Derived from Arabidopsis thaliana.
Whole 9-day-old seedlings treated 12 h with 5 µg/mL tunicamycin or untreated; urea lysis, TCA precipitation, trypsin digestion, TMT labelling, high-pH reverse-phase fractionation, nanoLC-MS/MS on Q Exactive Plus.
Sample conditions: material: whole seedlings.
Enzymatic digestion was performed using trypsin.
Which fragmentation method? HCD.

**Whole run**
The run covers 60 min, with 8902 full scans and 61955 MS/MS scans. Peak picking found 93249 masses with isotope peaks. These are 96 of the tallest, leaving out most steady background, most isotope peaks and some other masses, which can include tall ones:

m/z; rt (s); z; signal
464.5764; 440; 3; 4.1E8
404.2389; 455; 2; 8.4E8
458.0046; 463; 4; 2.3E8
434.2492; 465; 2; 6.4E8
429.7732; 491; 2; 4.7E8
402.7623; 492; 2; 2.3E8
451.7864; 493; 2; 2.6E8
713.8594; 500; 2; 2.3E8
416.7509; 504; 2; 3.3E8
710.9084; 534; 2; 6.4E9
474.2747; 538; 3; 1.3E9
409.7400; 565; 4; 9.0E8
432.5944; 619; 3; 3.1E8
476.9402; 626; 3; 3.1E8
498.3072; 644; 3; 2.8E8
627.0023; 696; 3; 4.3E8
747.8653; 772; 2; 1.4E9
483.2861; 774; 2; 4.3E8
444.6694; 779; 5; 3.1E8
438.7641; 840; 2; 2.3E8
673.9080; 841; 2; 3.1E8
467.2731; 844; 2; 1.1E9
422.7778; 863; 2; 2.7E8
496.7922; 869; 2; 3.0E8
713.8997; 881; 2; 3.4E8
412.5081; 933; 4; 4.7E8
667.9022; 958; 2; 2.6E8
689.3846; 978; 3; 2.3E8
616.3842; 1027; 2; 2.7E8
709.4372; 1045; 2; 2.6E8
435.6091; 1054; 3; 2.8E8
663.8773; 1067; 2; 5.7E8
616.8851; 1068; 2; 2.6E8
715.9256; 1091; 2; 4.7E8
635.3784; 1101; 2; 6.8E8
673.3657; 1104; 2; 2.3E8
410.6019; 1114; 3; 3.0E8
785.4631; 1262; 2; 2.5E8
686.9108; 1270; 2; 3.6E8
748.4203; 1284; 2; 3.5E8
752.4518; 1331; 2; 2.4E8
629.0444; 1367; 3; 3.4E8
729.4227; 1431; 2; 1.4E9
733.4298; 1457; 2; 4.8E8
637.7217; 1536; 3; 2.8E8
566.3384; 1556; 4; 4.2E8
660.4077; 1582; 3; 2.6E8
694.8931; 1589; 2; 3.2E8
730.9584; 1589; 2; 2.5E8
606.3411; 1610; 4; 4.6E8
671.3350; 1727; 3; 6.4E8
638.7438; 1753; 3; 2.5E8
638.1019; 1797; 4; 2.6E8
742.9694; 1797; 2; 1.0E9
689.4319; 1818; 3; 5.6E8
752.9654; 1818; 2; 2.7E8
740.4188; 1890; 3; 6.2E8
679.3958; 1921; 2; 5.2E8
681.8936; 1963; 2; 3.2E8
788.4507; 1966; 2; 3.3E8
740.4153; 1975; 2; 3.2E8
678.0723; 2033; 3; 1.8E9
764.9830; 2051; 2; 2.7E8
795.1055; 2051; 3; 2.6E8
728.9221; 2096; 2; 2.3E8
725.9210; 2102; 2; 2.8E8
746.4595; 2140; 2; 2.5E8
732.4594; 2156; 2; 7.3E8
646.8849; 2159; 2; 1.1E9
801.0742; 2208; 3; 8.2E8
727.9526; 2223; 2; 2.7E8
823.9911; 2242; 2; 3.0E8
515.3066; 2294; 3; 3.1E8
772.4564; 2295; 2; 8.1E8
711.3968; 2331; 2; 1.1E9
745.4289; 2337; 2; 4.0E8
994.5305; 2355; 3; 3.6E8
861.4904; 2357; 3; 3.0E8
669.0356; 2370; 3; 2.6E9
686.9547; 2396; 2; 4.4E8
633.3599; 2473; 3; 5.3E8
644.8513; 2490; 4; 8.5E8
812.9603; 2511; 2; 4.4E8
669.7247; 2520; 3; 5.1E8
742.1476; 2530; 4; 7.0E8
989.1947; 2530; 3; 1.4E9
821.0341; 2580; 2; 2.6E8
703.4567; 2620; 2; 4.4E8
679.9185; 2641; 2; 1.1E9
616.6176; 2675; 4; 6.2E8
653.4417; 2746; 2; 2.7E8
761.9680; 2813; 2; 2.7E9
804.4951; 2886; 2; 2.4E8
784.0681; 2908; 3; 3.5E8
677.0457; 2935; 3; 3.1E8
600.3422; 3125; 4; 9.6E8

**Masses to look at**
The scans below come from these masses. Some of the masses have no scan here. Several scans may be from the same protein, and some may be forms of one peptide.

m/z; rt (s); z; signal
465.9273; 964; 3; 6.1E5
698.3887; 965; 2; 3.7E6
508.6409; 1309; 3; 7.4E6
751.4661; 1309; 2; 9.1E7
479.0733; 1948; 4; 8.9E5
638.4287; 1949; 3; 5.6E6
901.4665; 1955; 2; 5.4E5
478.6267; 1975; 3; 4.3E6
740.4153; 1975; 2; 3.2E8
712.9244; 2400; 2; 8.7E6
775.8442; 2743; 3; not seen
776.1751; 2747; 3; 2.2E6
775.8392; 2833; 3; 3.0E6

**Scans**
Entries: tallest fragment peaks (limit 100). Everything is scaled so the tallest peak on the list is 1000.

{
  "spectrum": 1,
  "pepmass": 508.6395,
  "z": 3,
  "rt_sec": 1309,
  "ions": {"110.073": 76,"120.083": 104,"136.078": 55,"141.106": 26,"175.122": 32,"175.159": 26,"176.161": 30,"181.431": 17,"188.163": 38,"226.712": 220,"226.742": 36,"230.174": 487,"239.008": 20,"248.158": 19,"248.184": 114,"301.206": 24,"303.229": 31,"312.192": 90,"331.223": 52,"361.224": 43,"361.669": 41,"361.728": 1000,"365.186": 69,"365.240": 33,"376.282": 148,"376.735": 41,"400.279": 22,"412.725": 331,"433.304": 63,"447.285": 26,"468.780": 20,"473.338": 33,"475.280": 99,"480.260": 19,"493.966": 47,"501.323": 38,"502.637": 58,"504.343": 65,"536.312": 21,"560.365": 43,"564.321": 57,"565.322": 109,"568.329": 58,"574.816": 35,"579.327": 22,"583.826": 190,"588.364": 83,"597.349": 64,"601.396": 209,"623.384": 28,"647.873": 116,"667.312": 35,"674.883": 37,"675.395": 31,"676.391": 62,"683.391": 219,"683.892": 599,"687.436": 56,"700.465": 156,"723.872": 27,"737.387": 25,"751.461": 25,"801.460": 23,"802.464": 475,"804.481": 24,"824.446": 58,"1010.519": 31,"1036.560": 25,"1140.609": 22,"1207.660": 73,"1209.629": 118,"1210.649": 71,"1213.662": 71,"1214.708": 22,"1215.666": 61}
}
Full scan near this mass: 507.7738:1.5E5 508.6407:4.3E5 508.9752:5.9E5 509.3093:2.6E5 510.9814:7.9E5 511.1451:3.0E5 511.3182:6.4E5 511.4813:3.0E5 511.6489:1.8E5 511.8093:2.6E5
What each peak is:
m/z 230.174: cleaved tag
m/z 301.206: y4++
m/z 303.229: a1+
m/z 331.223: b1+
m/z 376.282: y1+
m/z 433.304: y2+
m/z 447.285: a3+
m/z 468.780: y7++
m/z 475.280: b3+
m/z 502.637: prec-H2O+++
m/z 504.343: y3+
m/z 560.365: a4+
m/z 588.364: b4+
m/z 597.349: y10++
m/z 601.396: y4+
m/z 687.436: b5+
m/z 700.465: y5+
m/z 824.446: b6+
Peptide: (tmt)-TGSIVDVPAGK(tmt) with a sodium ion in place of a proton (+21.982 Da); the site is not settled (90%)
From: ATP synthase subunit alpha, mitochondrial (ATPA, P92549)

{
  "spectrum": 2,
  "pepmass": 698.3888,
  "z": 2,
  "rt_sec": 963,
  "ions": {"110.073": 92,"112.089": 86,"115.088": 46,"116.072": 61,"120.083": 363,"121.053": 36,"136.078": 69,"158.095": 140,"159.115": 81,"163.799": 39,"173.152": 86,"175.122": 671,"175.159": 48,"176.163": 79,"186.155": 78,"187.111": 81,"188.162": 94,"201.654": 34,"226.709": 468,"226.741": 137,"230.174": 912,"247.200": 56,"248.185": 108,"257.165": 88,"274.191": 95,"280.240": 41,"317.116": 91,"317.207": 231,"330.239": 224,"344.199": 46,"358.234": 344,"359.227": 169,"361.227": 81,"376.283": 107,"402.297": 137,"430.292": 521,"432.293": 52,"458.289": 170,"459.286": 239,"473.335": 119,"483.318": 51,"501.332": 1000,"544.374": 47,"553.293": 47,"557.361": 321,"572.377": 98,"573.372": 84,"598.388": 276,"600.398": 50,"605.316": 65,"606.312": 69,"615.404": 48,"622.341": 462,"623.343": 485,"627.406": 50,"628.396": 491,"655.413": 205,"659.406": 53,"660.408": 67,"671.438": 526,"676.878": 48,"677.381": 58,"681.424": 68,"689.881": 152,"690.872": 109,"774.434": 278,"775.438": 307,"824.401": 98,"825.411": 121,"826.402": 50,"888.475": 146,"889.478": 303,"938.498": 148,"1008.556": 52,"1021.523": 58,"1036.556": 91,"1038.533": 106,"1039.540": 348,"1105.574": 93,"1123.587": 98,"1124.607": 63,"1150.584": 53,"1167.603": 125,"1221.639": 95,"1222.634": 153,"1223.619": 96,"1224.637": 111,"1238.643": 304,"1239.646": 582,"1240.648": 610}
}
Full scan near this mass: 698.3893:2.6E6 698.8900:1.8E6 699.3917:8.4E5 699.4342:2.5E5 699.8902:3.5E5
What each peak is:
m/z 112.089: immonium R-NH3
m/z 120.083: immonium F
m/z 158.095: y1-NH3+
m/z 175.122: y1+
m/z 230.174: cleaved tag
m/z 257.165: y2-NH3+
m/z 274.191: y2+
m/z 317.116: int. SDN
m/z 330.239: a1+
m/z 344.199: y3-NH3+
m/z 358.234: b1+
m/z 361.227: y3+
m/z 459.286: b2+
m/z 544.374: a3+
m/z 572.377: b3+
m/z 605.316: y5-NH3+
m/z 622.341: y5+
m/z 659.406: b4+
m/z 689.881: prec-NH3++
m/z 774.434: b5+
m/z 824.401: y7+
m/z 888.475: b6+
m/z 1021.523: y9-NH3+
m/z 1038.533: y9+
m/z 1221.639: b9+
Peptide: (tmt)-QTISDNFSVR (99%)
From: Transmembrane protein (Q8L954)

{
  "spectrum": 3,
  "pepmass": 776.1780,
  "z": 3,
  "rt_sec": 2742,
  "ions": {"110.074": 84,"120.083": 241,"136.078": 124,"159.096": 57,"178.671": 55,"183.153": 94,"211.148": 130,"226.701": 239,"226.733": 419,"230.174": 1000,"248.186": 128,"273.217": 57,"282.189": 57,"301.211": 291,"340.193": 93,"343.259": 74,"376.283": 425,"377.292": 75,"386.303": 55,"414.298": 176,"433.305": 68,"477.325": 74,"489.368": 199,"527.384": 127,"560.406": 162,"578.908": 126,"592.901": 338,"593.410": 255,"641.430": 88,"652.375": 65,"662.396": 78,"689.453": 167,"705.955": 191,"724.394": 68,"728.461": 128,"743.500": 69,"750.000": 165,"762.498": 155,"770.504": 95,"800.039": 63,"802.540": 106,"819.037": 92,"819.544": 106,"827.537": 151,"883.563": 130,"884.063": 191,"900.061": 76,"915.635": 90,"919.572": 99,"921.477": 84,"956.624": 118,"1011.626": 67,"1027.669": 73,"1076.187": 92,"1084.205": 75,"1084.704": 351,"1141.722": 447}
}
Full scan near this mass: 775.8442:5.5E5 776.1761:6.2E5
What each peak is:
m/z 230.174: cleaved tag
m/z 273.217: a1+
m/z 301.211: b1+
m/z 340.193: int. PEL
m/z 376.283: y1+
m/z 377.292: y1+ iso1
m/z 386.303: a2+
m/z 414.298: b2+
m/z 489.368: y2+
m/z 527.384: b3+
m/z 560.406: y3+
m/z 592.901: b7++
m/z 593.410: b7++ iso1
m/z 641.430: b4+
m/z 689.453: y4+
m/z 705.955: b9++
m/z 728.461: b5+
m/z 750.000: y9++
m/z 762.498: b10++
m/z 802.540: y5+
m/z 819.037: b11++
m/z 819.544: b11++ iso1
m/z 827.537: b6+
m/z 883.563: b12++
m/z 884.063: b12++ iso1
m/z 900.061: y12++
m/z 915.635: y6+
m/z 956.624: y13++
m/z 1141.722: y8+
Peptide: (tmt)-AILNSVK(tmt)PELLQ(deam)ALK(tmt) at M+1 (90%)
From: ATP synthase subunit alpha, mitochondrial (ATPA, P92549)

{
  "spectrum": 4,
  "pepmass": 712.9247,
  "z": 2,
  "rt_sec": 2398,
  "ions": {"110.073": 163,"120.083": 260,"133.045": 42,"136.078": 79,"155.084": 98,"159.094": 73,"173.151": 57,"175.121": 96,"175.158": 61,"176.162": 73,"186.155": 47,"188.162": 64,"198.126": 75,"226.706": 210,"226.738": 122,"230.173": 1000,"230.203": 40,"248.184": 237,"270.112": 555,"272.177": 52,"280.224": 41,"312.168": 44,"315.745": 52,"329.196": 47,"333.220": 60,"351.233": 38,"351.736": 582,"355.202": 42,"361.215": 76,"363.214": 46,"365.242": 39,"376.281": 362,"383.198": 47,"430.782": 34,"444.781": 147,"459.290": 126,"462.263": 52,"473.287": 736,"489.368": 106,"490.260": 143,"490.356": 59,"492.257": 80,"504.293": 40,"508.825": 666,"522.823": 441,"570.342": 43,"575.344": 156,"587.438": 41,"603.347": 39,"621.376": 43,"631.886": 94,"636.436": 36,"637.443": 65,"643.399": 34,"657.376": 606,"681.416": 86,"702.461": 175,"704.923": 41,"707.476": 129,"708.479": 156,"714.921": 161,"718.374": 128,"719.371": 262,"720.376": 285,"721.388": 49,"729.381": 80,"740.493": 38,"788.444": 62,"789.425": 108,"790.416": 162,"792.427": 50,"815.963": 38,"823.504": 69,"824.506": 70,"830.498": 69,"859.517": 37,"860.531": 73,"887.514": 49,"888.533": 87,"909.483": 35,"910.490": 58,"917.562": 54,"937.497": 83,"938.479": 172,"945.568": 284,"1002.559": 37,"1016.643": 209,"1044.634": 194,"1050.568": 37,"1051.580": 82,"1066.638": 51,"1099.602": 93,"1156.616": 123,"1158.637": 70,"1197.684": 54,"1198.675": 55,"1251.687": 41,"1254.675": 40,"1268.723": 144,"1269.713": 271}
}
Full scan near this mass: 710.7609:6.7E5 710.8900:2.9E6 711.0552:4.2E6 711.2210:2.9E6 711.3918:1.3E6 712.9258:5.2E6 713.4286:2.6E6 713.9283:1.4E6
What each peak is:
m/z 120.083: immonium F
m/z 230.173: cleaved tag
m/z 333.220: a1+
m/z 361.215: b1+
m/z 376.281: y1+
m/z 459.290: y6-H2O++
m/z 462.263: a2+
m/z 489.368: y2+
m/z 490.260: b2+
m/z 575.344: a3+
m/z 603.347: b3+
m/z 636.436: y3+
m/z 707.476: y4+
m/z 718.374: b4+
Peptide: (tmt)-MELDAFLK(tmt) (90%)
From: ATP synthase subunit alpha, mitochondrial (ATPA, P92549)

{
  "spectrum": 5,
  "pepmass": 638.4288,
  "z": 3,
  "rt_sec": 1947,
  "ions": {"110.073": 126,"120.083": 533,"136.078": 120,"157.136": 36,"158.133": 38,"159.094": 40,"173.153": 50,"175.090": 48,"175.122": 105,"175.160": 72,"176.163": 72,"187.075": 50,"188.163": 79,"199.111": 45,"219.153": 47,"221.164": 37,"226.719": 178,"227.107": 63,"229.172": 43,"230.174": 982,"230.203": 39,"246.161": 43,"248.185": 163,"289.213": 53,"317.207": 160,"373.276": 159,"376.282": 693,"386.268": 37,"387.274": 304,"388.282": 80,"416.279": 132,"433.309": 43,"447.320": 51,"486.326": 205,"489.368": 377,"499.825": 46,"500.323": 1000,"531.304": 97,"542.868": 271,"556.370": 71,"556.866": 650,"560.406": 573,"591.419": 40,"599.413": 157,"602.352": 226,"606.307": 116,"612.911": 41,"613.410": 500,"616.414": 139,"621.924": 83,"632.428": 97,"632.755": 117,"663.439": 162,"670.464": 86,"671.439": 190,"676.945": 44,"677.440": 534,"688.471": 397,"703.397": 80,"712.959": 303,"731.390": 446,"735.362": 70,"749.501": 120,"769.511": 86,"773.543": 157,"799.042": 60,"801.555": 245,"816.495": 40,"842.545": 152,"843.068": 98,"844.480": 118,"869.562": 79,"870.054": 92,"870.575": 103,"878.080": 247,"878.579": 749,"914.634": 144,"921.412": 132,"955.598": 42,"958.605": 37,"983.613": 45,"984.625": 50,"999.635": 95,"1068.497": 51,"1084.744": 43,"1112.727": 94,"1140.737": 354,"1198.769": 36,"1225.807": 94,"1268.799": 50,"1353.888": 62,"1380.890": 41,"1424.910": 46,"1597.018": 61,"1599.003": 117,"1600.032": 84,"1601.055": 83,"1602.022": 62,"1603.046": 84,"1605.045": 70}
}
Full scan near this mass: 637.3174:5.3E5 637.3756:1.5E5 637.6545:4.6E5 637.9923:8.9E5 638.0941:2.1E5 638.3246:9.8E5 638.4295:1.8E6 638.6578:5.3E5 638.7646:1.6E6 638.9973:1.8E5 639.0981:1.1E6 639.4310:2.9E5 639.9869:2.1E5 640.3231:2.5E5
What each peak is:
m/z 199.111: int. PE-CO
m/z 227.107: int. PE
m/z 230.174: cleaved tag
m/z 289.213: a1+
m/z 317.207: b1+
m/z 376.282: y1+
m/z 387.274: b3++
m/z 388.282: a2+
m/z 416.279: b2+
m/z 489.368: y2+
m/z 500.323: b5++
m/z 556.866: b6++
m/z 560.406: y3+
m/z 613.410: b7++
m/z 632.428: prec-H2O+++
m/z 632.755: prec-NH3+++
m/z 670.464: y4-H2O+
m/z 671.439: y4-NH3+
m/z 677.440: b8++
m/z 688.471: y4+
m/z 712.959: b9++
m/z 749.501: y9++
m/z 769.511: b10++
m/z 773.543: b3+
m/z 799.042: y10++
m/z 801.555: y5+
m/z 914.634: y6+
m/z 999.635: b5+
m/z 1084.744: a6+
m/z 1112.727: b6+
m/z 1140.737: y8+
m/z 1225.807: b7+
m/z 1353.888: b8+
m/z 1424.910: b9+
Peptide: (tmt)-SVK(tmt)PELLQALK(tmt) (99%)
From: ATP synthase subunit alpha, mitochondrial (ATPA, P92549)

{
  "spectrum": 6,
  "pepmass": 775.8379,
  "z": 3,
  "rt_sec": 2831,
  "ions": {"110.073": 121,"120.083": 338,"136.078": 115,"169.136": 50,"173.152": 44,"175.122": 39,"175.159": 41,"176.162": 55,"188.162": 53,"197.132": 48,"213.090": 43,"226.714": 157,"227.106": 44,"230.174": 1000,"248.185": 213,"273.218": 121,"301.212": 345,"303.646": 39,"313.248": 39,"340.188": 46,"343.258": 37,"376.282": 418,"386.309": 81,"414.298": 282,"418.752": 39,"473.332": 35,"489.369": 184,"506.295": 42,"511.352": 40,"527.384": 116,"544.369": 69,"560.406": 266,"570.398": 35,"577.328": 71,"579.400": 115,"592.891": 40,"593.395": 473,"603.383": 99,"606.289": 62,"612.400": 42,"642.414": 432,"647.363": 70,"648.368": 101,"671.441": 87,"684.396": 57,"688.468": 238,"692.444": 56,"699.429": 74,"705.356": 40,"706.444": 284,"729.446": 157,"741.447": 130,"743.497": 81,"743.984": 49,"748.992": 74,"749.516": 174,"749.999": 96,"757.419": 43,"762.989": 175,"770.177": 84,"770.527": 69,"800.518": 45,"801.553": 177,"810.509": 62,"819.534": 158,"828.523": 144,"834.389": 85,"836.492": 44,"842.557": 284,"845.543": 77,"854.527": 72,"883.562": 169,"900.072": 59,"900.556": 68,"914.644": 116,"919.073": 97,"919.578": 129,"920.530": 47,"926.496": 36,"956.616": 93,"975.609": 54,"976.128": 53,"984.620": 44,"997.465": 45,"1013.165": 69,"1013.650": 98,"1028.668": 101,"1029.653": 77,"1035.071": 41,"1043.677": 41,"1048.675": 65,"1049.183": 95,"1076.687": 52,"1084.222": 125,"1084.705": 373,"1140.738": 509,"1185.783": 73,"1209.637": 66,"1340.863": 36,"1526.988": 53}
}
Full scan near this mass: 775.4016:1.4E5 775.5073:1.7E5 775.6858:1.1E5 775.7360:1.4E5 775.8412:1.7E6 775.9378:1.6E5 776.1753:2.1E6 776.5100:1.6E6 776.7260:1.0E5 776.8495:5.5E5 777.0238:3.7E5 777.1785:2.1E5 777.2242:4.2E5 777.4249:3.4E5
Against scan 5, this peptide measures about 412.23 Da heavier. The peaks in common include that scan's y1+, y2+, y3+, y4+, y5+, y6+ and y8+. Moved by the same mass, divided by the ion's charge: that scan's b1+ to 729.446 (b5+ here), b2+ to 828.523 (b6+ here), b3+ to 1185.783 (b7+ here), b3++ to 593.395 (b7++ here), b5++ to 706.444 (b9++ here).
What each peak is:
m/z 227.106: int. PE
m/z 230.174: cleaved tag
m/z 273.218: a1+
m/z 301.212: b1+
m/z 340.188: int. PEL
m/z 376.282: y1+
m/z 414.298: b2+
m/z 489.369: y2+
m/z 527.384: b3+
m/z 544.369: int. SVK(tmt)
m/z 560.406: y3+
m/z 593.395: b7++
m/z 642.414: b4+
m/z 671.441: y4-NH3+
m/z 688.468: y4+
m/z 706.444: b9++
m/z 729.446: b5+
m/z 762.989: b10++
m/z 800.518: a6+
m/z 801.553: y5+
m/z 810.509: b6-H2O+
m/z 819.534: b11++
m/z 828.523: b6+
m/z 842.557: y11++
m/z 883.562: b12++
m/z 900.072: y12++
m/z 914.644: y6+
m/z 919.073: b13++
m/z 919.578: b13++ iso1
m/z 956.616: y13++
m/z 1013.165: y14++
m/z 1013.650: y14++ iso1
m/z 1043.677: y7+
m/z 1140.738: y8+
m/z 1185.783: b7+
Peptide: (tmt)-AILN(deam)SVK(tmt)PELLQALK(tmt) (99%)
From: ATP synthase subunit alpha, mitochondrial (ATPA, P92549)

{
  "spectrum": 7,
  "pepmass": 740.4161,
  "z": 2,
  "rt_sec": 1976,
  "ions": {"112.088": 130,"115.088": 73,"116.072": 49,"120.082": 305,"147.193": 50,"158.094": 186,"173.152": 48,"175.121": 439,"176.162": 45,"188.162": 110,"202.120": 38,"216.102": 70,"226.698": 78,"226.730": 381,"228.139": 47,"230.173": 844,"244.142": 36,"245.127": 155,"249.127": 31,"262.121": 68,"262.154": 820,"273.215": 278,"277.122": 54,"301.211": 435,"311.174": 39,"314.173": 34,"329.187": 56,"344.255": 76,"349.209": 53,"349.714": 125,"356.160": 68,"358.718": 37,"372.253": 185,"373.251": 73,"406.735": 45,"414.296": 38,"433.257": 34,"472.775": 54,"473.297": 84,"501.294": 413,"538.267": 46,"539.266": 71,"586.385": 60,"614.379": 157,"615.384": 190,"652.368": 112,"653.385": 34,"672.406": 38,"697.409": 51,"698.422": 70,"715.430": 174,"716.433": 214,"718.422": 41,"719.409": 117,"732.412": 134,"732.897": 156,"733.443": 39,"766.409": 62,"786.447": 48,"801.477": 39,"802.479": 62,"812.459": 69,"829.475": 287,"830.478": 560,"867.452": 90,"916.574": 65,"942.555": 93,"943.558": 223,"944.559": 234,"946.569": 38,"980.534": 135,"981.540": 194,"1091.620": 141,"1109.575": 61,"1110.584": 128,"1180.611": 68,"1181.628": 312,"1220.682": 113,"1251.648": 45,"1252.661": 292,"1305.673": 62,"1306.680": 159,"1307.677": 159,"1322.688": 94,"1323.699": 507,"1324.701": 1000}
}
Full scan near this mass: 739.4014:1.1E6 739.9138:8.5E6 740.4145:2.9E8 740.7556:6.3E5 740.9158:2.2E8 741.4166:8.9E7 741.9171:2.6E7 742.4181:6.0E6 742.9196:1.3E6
What each peak is:
m/z 112.088: immonium R-NH3
m/z 120.082: immonium F
m/z 158.094: y1-NH3+
m/z 175.121: y1+
m/z 230.173: cleaved tag
m/z 244.142: y2-H2O+
m/z 245.127: y2-NH3+
m/z 262.154: y2+
m/z 273.215: a1+
m/z 301.211: b1+
m/z 311.174: int. LTN-H2O
m/z 314.173: int. AEL
m/z 329.187: int. LTN
m/z 344.255: a2+
m/z 372.253: b2+
m/z 373.251: b2+ iso1
m/z 473.297: a3+
m/z 501.294: b3+
m/z 538.267: y4+
m/z 586.385: a4+
m/z 614.379: b4+
m/z 697.409: b5-H2O+
m/z 715.430: b5+
m/z 801.477: a6+
m/z 812.459: b6-NH3+
m/z 829.475: b6+
m/z 942.555: b7+
Peptide: (tmt)-AAELTNLFESR (99%)
From: ATP synthase subunit alpha, mitochondrial (ATPA, P92549)

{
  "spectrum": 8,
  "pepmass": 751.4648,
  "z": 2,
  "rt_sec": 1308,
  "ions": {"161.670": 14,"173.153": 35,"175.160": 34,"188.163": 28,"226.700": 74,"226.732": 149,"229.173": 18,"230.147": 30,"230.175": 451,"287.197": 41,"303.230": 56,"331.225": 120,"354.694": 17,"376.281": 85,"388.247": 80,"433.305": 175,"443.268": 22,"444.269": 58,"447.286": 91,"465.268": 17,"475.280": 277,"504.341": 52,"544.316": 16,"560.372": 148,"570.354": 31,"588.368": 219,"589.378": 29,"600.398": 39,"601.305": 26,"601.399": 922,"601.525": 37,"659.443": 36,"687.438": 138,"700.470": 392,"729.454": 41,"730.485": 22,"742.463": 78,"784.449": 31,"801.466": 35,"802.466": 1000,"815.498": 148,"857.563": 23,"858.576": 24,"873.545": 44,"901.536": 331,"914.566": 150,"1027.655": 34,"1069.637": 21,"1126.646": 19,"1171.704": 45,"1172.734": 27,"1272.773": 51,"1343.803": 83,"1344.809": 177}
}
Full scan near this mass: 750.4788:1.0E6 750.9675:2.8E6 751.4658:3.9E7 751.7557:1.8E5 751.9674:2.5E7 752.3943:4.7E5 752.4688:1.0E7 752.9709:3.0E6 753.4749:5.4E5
Compared with scan 1, the neutral mass is about 21.98 Da lighter. Recurring here: that scan's b3+, b4+, b5+, y1+, y2+, y3+, y4+ and y5+. Moved by the same mass: scan 1's b6+ to 802.466.
What each peak is:
m/z 230.175: cleaved tag
m/z 303.230: a1+
m/z 331.225: b1+
m/z 376.281: y1+
m/z 388.247: b2+
m/z 433.305: y2+
m/z 447.286: a3+
m/z 475.280: b3+
m/z 504.341: y3+
m/z 560.372: a4+
m/z 570.354: b4-H2O+
m/z 588.368: b4+
m/z 589.378: b4+ iso1
m/z 601.399: y4+
m/z 659.443: a5+
m/z 687.438: b5+
m/z 700.470: y5+
m/z 742.463: prec-H2O++
m/z 784.449: b6-H2O+
m/z 802.466: b6+
m/z 815.498: y6+
m/z 873.545: a7+
m/z 901.536: b7+
m/z 914.566: y7+
m/z 1027.655: y8+
m/z 1069.637: b9+
m/z 1126.646: b10+
m/z 1171.704: y10+
Peptide: (tmt)-TGSIVDVPAGK(tmt) (99%)
From: ATP synthase subunit alpha, mitochondrial (ATPA, P92549)

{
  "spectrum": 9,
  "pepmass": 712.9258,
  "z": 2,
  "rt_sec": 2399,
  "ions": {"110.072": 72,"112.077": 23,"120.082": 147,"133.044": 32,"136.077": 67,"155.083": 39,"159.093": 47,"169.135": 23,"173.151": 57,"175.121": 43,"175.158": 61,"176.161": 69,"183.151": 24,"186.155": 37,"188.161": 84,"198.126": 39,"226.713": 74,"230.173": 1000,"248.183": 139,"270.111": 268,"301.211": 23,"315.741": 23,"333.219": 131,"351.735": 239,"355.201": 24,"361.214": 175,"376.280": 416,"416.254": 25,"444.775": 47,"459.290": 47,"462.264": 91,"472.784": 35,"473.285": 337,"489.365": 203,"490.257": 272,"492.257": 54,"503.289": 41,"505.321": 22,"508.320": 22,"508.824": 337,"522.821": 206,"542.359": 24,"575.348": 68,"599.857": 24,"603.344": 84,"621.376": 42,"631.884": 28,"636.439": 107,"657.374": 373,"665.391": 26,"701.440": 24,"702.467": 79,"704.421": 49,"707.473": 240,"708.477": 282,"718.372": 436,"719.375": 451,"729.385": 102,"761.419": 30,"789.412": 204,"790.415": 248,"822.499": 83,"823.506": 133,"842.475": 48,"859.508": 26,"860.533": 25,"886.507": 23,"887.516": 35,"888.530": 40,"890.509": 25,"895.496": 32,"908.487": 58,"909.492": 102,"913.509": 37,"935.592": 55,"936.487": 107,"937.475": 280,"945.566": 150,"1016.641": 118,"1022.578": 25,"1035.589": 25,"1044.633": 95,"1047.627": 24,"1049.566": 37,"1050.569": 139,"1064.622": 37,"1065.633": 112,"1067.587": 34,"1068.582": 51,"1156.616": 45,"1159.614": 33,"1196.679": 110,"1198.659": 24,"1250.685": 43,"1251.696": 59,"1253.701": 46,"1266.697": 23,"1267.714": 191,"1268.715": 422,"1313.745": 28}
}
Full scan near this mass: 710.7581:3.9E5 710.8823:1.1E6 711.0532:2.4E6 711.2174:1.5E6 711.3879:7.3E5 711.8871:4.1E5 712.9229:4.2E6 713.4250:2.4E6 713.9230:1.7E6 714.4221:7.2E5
Same precursor as scan 4 and at about the same time. Recurring here: scan 4's b1+, b2+, b3+, b4+, y1+, y2+, y3+ and y4+.
What each peak is:
m/z 120.082: immonium F
m/z 230.173: cleaved tag
m/z 333.219: a1+
m/z 361.214: b1+
m/z 376.280: y1+
m/z 459.290: y6-H2O++
m/z 462.264: a2+
m/z 489.365: y2+
m/z 490.257: b2+
m/z 575.348: a3+
m/z 603.344: b3+
m/z 636.439: y3+
m/z 707.473: y4+
m/z 718.372: b4+
m/z 761.419: a5+
m/z 789.412: b5+
m/z 822.499: y5+
m/z 908.487: a6+
m/z 935.592: y6+
m/z 936.487: b6+
m/z 1049.566: b7+
m/z 1064.622: y7+
Peptide: (tmt)-MELDAFLK(tmt) (99%)
From: ATP synthase subunit alpha, mitochondrial (ATPA, P92549)

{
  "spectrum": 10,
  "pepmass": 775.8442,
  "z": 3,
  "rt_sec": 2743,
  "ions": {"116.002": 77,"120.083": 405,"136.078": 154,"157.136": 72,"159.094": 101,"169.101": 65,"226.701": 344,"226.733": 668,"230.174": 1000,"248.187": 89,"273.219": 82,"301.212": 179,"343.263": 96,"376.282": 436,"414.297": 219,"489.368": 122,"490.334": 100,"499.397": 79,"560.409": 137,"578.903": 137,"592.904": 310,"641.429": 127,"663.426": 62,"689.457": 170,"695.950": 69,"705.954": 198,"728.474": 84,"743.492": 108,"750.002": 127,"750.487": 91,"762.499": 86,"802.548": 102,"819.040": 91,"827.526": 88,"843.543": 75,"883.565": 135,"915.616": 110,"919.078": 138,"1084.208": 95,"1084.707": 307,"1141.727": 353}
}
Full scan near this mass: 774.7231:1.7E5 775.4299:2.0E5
The same precursor as scan 6. A modification may sit on another residue here, which would move the fragments between the two sites. Shared peaks include scan 6's b1+, b2+, b12++, b13++, y1+, y2+ and y3+.
What each peak is:
m/z 230.174: cleaved tag
m/z 273.219: a1+
m/z 301.212: b1+
m/z 376.282: y1+
m/z 414.297: b2+
m/z 489.368: y2+
m/z 499.397: a3+
m/z 560.409: y3+
m/z 592.904: b7++
m/z 641.429: b4+
m/z 689.457: y4+
m/z 705.954: b9++
m/z 728.474: b5+
m/z 750.002: y9++
m/z 762.499: b10++
m/z 802.548: y5+
m/z 819.040: b11++
m/z 827.526: b6+
m/z 883.565: b12++
m/z 915.616: y6+
m/z 919.078: b13++
m/z 1141.727: y8+
Peptide: (tmt)-AILNSVK(tmt)PELLQ(deam)ALK(tmt) (99%)
From: ATP synthase subunit alpha, mitochondrial (ATPA, P92549)

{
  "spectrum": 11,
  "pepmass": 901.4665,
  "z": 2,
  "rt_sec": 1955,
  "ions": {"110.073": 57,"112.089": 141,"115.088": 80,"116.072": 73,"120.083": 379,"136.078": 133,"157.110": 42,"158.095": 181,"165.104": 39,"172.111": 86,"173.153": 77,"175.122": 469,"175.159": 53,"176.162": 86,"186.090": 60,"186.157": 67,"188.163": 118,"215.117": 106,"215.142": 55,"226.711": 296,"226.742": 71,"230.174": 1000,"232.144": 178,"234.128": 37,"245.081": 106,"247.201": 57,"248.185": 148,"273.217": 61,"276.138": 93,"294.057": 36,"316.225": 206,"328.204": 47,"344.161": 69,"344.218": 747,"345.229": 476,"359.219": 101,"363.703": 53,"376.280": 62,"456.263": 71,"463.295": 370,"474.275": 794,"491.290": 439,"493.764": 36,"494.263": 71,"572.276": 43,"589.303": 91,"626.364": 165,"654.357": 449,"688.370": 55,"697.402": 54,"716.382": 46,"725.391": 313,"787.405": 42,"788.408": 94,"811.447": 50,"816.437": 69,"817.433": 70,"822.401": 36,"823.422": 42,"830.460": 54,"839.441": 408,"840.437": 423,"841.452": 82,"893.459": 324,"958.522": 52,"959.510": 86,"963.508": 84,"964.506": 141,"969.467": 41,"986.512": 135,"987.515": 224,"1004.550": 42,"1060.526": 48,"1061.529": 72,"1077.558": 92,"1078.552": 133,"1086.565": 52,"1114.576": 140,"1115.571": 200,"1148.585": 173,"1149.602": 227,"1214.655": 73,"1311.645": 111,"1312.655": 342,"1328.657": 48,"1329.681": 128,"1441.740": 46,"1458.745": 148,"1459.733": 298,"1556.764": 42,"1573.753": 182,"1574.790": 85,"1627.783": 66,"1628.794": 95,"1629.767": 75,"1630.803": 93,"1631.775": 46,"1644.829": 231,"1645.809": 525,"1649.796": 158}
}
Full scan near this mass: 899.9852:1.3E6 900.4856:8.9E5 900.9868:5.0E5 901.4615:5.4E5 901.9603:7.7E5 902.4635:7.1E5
What each peak is:
m/z 112.089: immonium R-NH3
m/z 120.083: immonium F
m/z 136.078: immonium Y
m/z 157.110: y1-H2O+
m/z 158.095: y1-NH3+
m/z 175.122: y1+
m/z 186.090: int. AN
m/z 215.117: y2-NH3+
m/z 230.174: cleaved tag
m/z 232.144: y2+
m/z 245.081: int. DE
m/z 276.138: int. FQ
m/z 316.225: a1+
m/z 328.204: y3-NH3+
m/z 344.218: b1+
m/z 345.229: y3+
m/z 456.263: y4-H2O+
m/z 463.295: a2+
m/z 474.275: y4+
m/z 491.290: b2+
m/z 572.276: y5-NH3+
m/z 589.303: y5+
m/z 626.364: a3+
m/z 654.357: b3+
m/z 688.370: y6+
m/z 697.402: a4+
m/z 725.391: b4+
m/z 811.447: a5+
m/z 816.437: y7+
m/z 817.433: y7+ iso1
m/z 822.401: b5-NH3+
m/z 839.441: b5+
m/z 840.437: b5+ iso1
m/z 841.452: b5+ iso2
m/z 958.522: a6+
m/z 963.508: y8+
m/z 969.467: b6-NH3+
m/z 986.512: b6+
m/z 1060.526: y9-NH3+
m/z 1077.558: y9+
m/z 1086.565: a7+
m/z 1114.576: b7+
m/z 1148.585: y10+
m/z 1149.602: y10+ iso1
m/z 1311.645: y11+
m/z 1328.657: b9+
m/z 1458.745: y12+
Peptide: (tmt)-NFYANFQVDEIGR (99%)
From: ATP synthase subunit alpha, mitochondrial (ATPA, P92549)

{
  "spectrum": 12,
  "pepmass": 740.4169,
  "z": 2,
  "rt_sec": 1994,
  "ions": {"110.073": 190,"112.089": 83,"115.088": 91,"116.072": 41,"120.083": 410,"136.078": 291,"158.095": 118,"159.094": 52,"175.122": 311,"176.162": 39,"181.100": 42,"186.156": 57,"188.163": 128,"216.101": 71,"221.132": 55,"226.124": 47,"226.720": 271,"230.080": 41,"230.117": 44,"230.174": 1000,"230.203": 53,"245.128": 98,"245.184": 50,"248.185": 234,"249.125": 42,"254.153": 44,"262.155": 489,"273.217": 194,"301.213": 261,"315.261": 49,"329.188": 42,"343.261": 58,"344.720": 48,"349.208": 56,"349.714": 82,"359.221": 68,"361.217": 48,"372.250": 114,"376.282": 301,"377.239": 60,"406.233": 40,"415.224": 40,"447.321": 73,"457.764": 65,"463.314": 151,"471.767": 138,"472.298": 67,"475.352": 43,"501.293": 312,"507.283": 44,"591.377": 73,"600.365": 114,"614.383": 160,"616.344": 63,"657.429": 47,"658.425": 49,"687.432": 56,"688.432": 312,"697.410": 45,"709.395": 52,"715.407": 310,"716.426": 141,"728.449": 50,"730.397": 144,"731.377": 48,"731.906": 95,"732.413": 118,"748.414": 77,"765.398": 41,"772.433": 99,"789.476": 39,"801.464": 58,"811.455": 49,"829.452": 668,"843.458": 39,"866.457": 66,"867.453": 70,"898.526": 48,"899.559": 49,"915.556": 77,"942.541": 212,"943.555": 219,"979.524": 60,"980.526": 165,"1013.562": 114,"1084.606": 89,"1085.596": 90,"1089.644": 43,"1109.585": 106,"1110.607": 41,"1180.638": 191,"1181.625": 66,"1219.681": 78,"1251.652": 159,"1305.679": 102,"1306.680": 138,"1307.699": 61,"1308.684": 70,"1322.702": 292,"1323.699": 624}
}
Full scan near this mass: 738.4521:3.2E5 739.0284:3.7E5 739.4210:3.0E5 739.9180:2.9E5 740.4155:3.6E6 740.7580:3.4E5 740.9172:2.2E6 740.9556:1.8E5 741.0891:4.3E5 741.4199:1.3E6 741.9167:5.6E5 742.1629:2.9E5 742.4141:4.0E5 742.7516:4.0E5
The same precursor as scan 7 and at about the same time. Shared peaks include that scan's b1+, b2+, b3+, b4+, b7+, y1+ and y2+.
What each peak is:
m/z 112.089: immonium R-NH3
m/z 120.083: immonium F
m/z 158.095: y1-NH3+
m/z 175.122: y1+
m/z 230.174: cleaved tag
m/z 245.128: y2-NH3+
m/z 262.155: y2+
m/z 273.217: a1+
m/z 301.213: b1+
m/z 329.188: int. LTN
m/z 372.250: b2+
m/z 415.224: int. AELT
m/z 501.293: b3+
m/z 614.383: b4+
m/z 687.432: a5+
m/z 697.410: b5-H2O+
m/z 715.407: b5+
m/z 731.377: prec-H2O++
m/z 731.906: prec-NH3++
m/z 732.413: prec-NH3++ iso1
m/z 765.398: y6+
m/z 811.455: b6-H2O+
m/z 829.452: b6+
m/z 866.457: y7+
m/z 867.453: y7+ iso1
m/z 942.541: b7+
m/z 943.555: b7+ iso1
m/z 979.524: y8+
m/z 1089.644: b8+
m/z 1305.679: b10+
m/z 1306.680: b10+ iso1
m/z 1307.699: b10+ iso2
m/z 1308.684: b10+ iso3
Peptide: (tmt)-AAELTNLFESR (99%)
From: ATP synthase subunit alpha, mitochondrial (ATPA, P92549)

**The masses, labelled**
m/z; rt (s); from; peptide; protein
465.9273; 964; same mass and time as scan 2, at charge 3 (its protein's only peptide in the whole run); (tmt)-QTISDNFSVR; Transmembrane protein (Q8L954) (rests on one peptide)
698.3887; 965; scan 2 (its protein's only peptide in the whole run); (tmt)-QTISDNFSVR; Transmembrane protein (Q8L954) (rests on one peptide)
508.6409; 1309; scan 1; (tmt)-TGSIVDVPAGK(tmt), carrying a sodium ion in place of a proton (+21.982 Da) at an undetermined site; ATPA
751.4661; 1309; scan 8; (tmt)-TGSIVDVPAGK(tmt); ATPA
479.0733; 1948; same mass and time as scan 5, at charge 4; (tmt)-SVK(tmt)PELLQALK(tmt); ATPA
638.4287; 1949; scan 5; (tmt)-SVK(tmt)PELLQALK(tmt); ATPA
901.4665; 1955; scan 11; (tmt)-NFYANFQVDEIGR; ATPA
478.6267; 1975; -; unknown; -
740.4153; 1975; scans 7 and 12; (tmt)-AAELTNLFESR; ATPA
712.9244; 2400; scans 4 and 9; (tmt)-MELDAFLK(tmt); ATPA
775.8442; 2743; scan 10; (tmt)-AILNSVK(tmt)PELLQ(deam)ALK(tmt); ATPA
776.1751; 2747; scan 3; (tmt)-AILNSVK(tmt)PELLQ(deam)ALK(tmt) at M+1; ATPA
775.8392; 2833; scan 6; (tmt)-AILN(deam)SVK(tmt)PELLQALK(tmt); ATPA

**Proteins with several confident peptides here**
- Scans 1, 3, 4, 5, 6, 7, 8, 9, 10, 11 and 12: 6 peptides of ATP synthase subunit alpha, mitochondrial (ATPA, P92549). These scans cover residues 7-17, 20-32, 93-103, 470-484 and 493-500 of its 507 residues.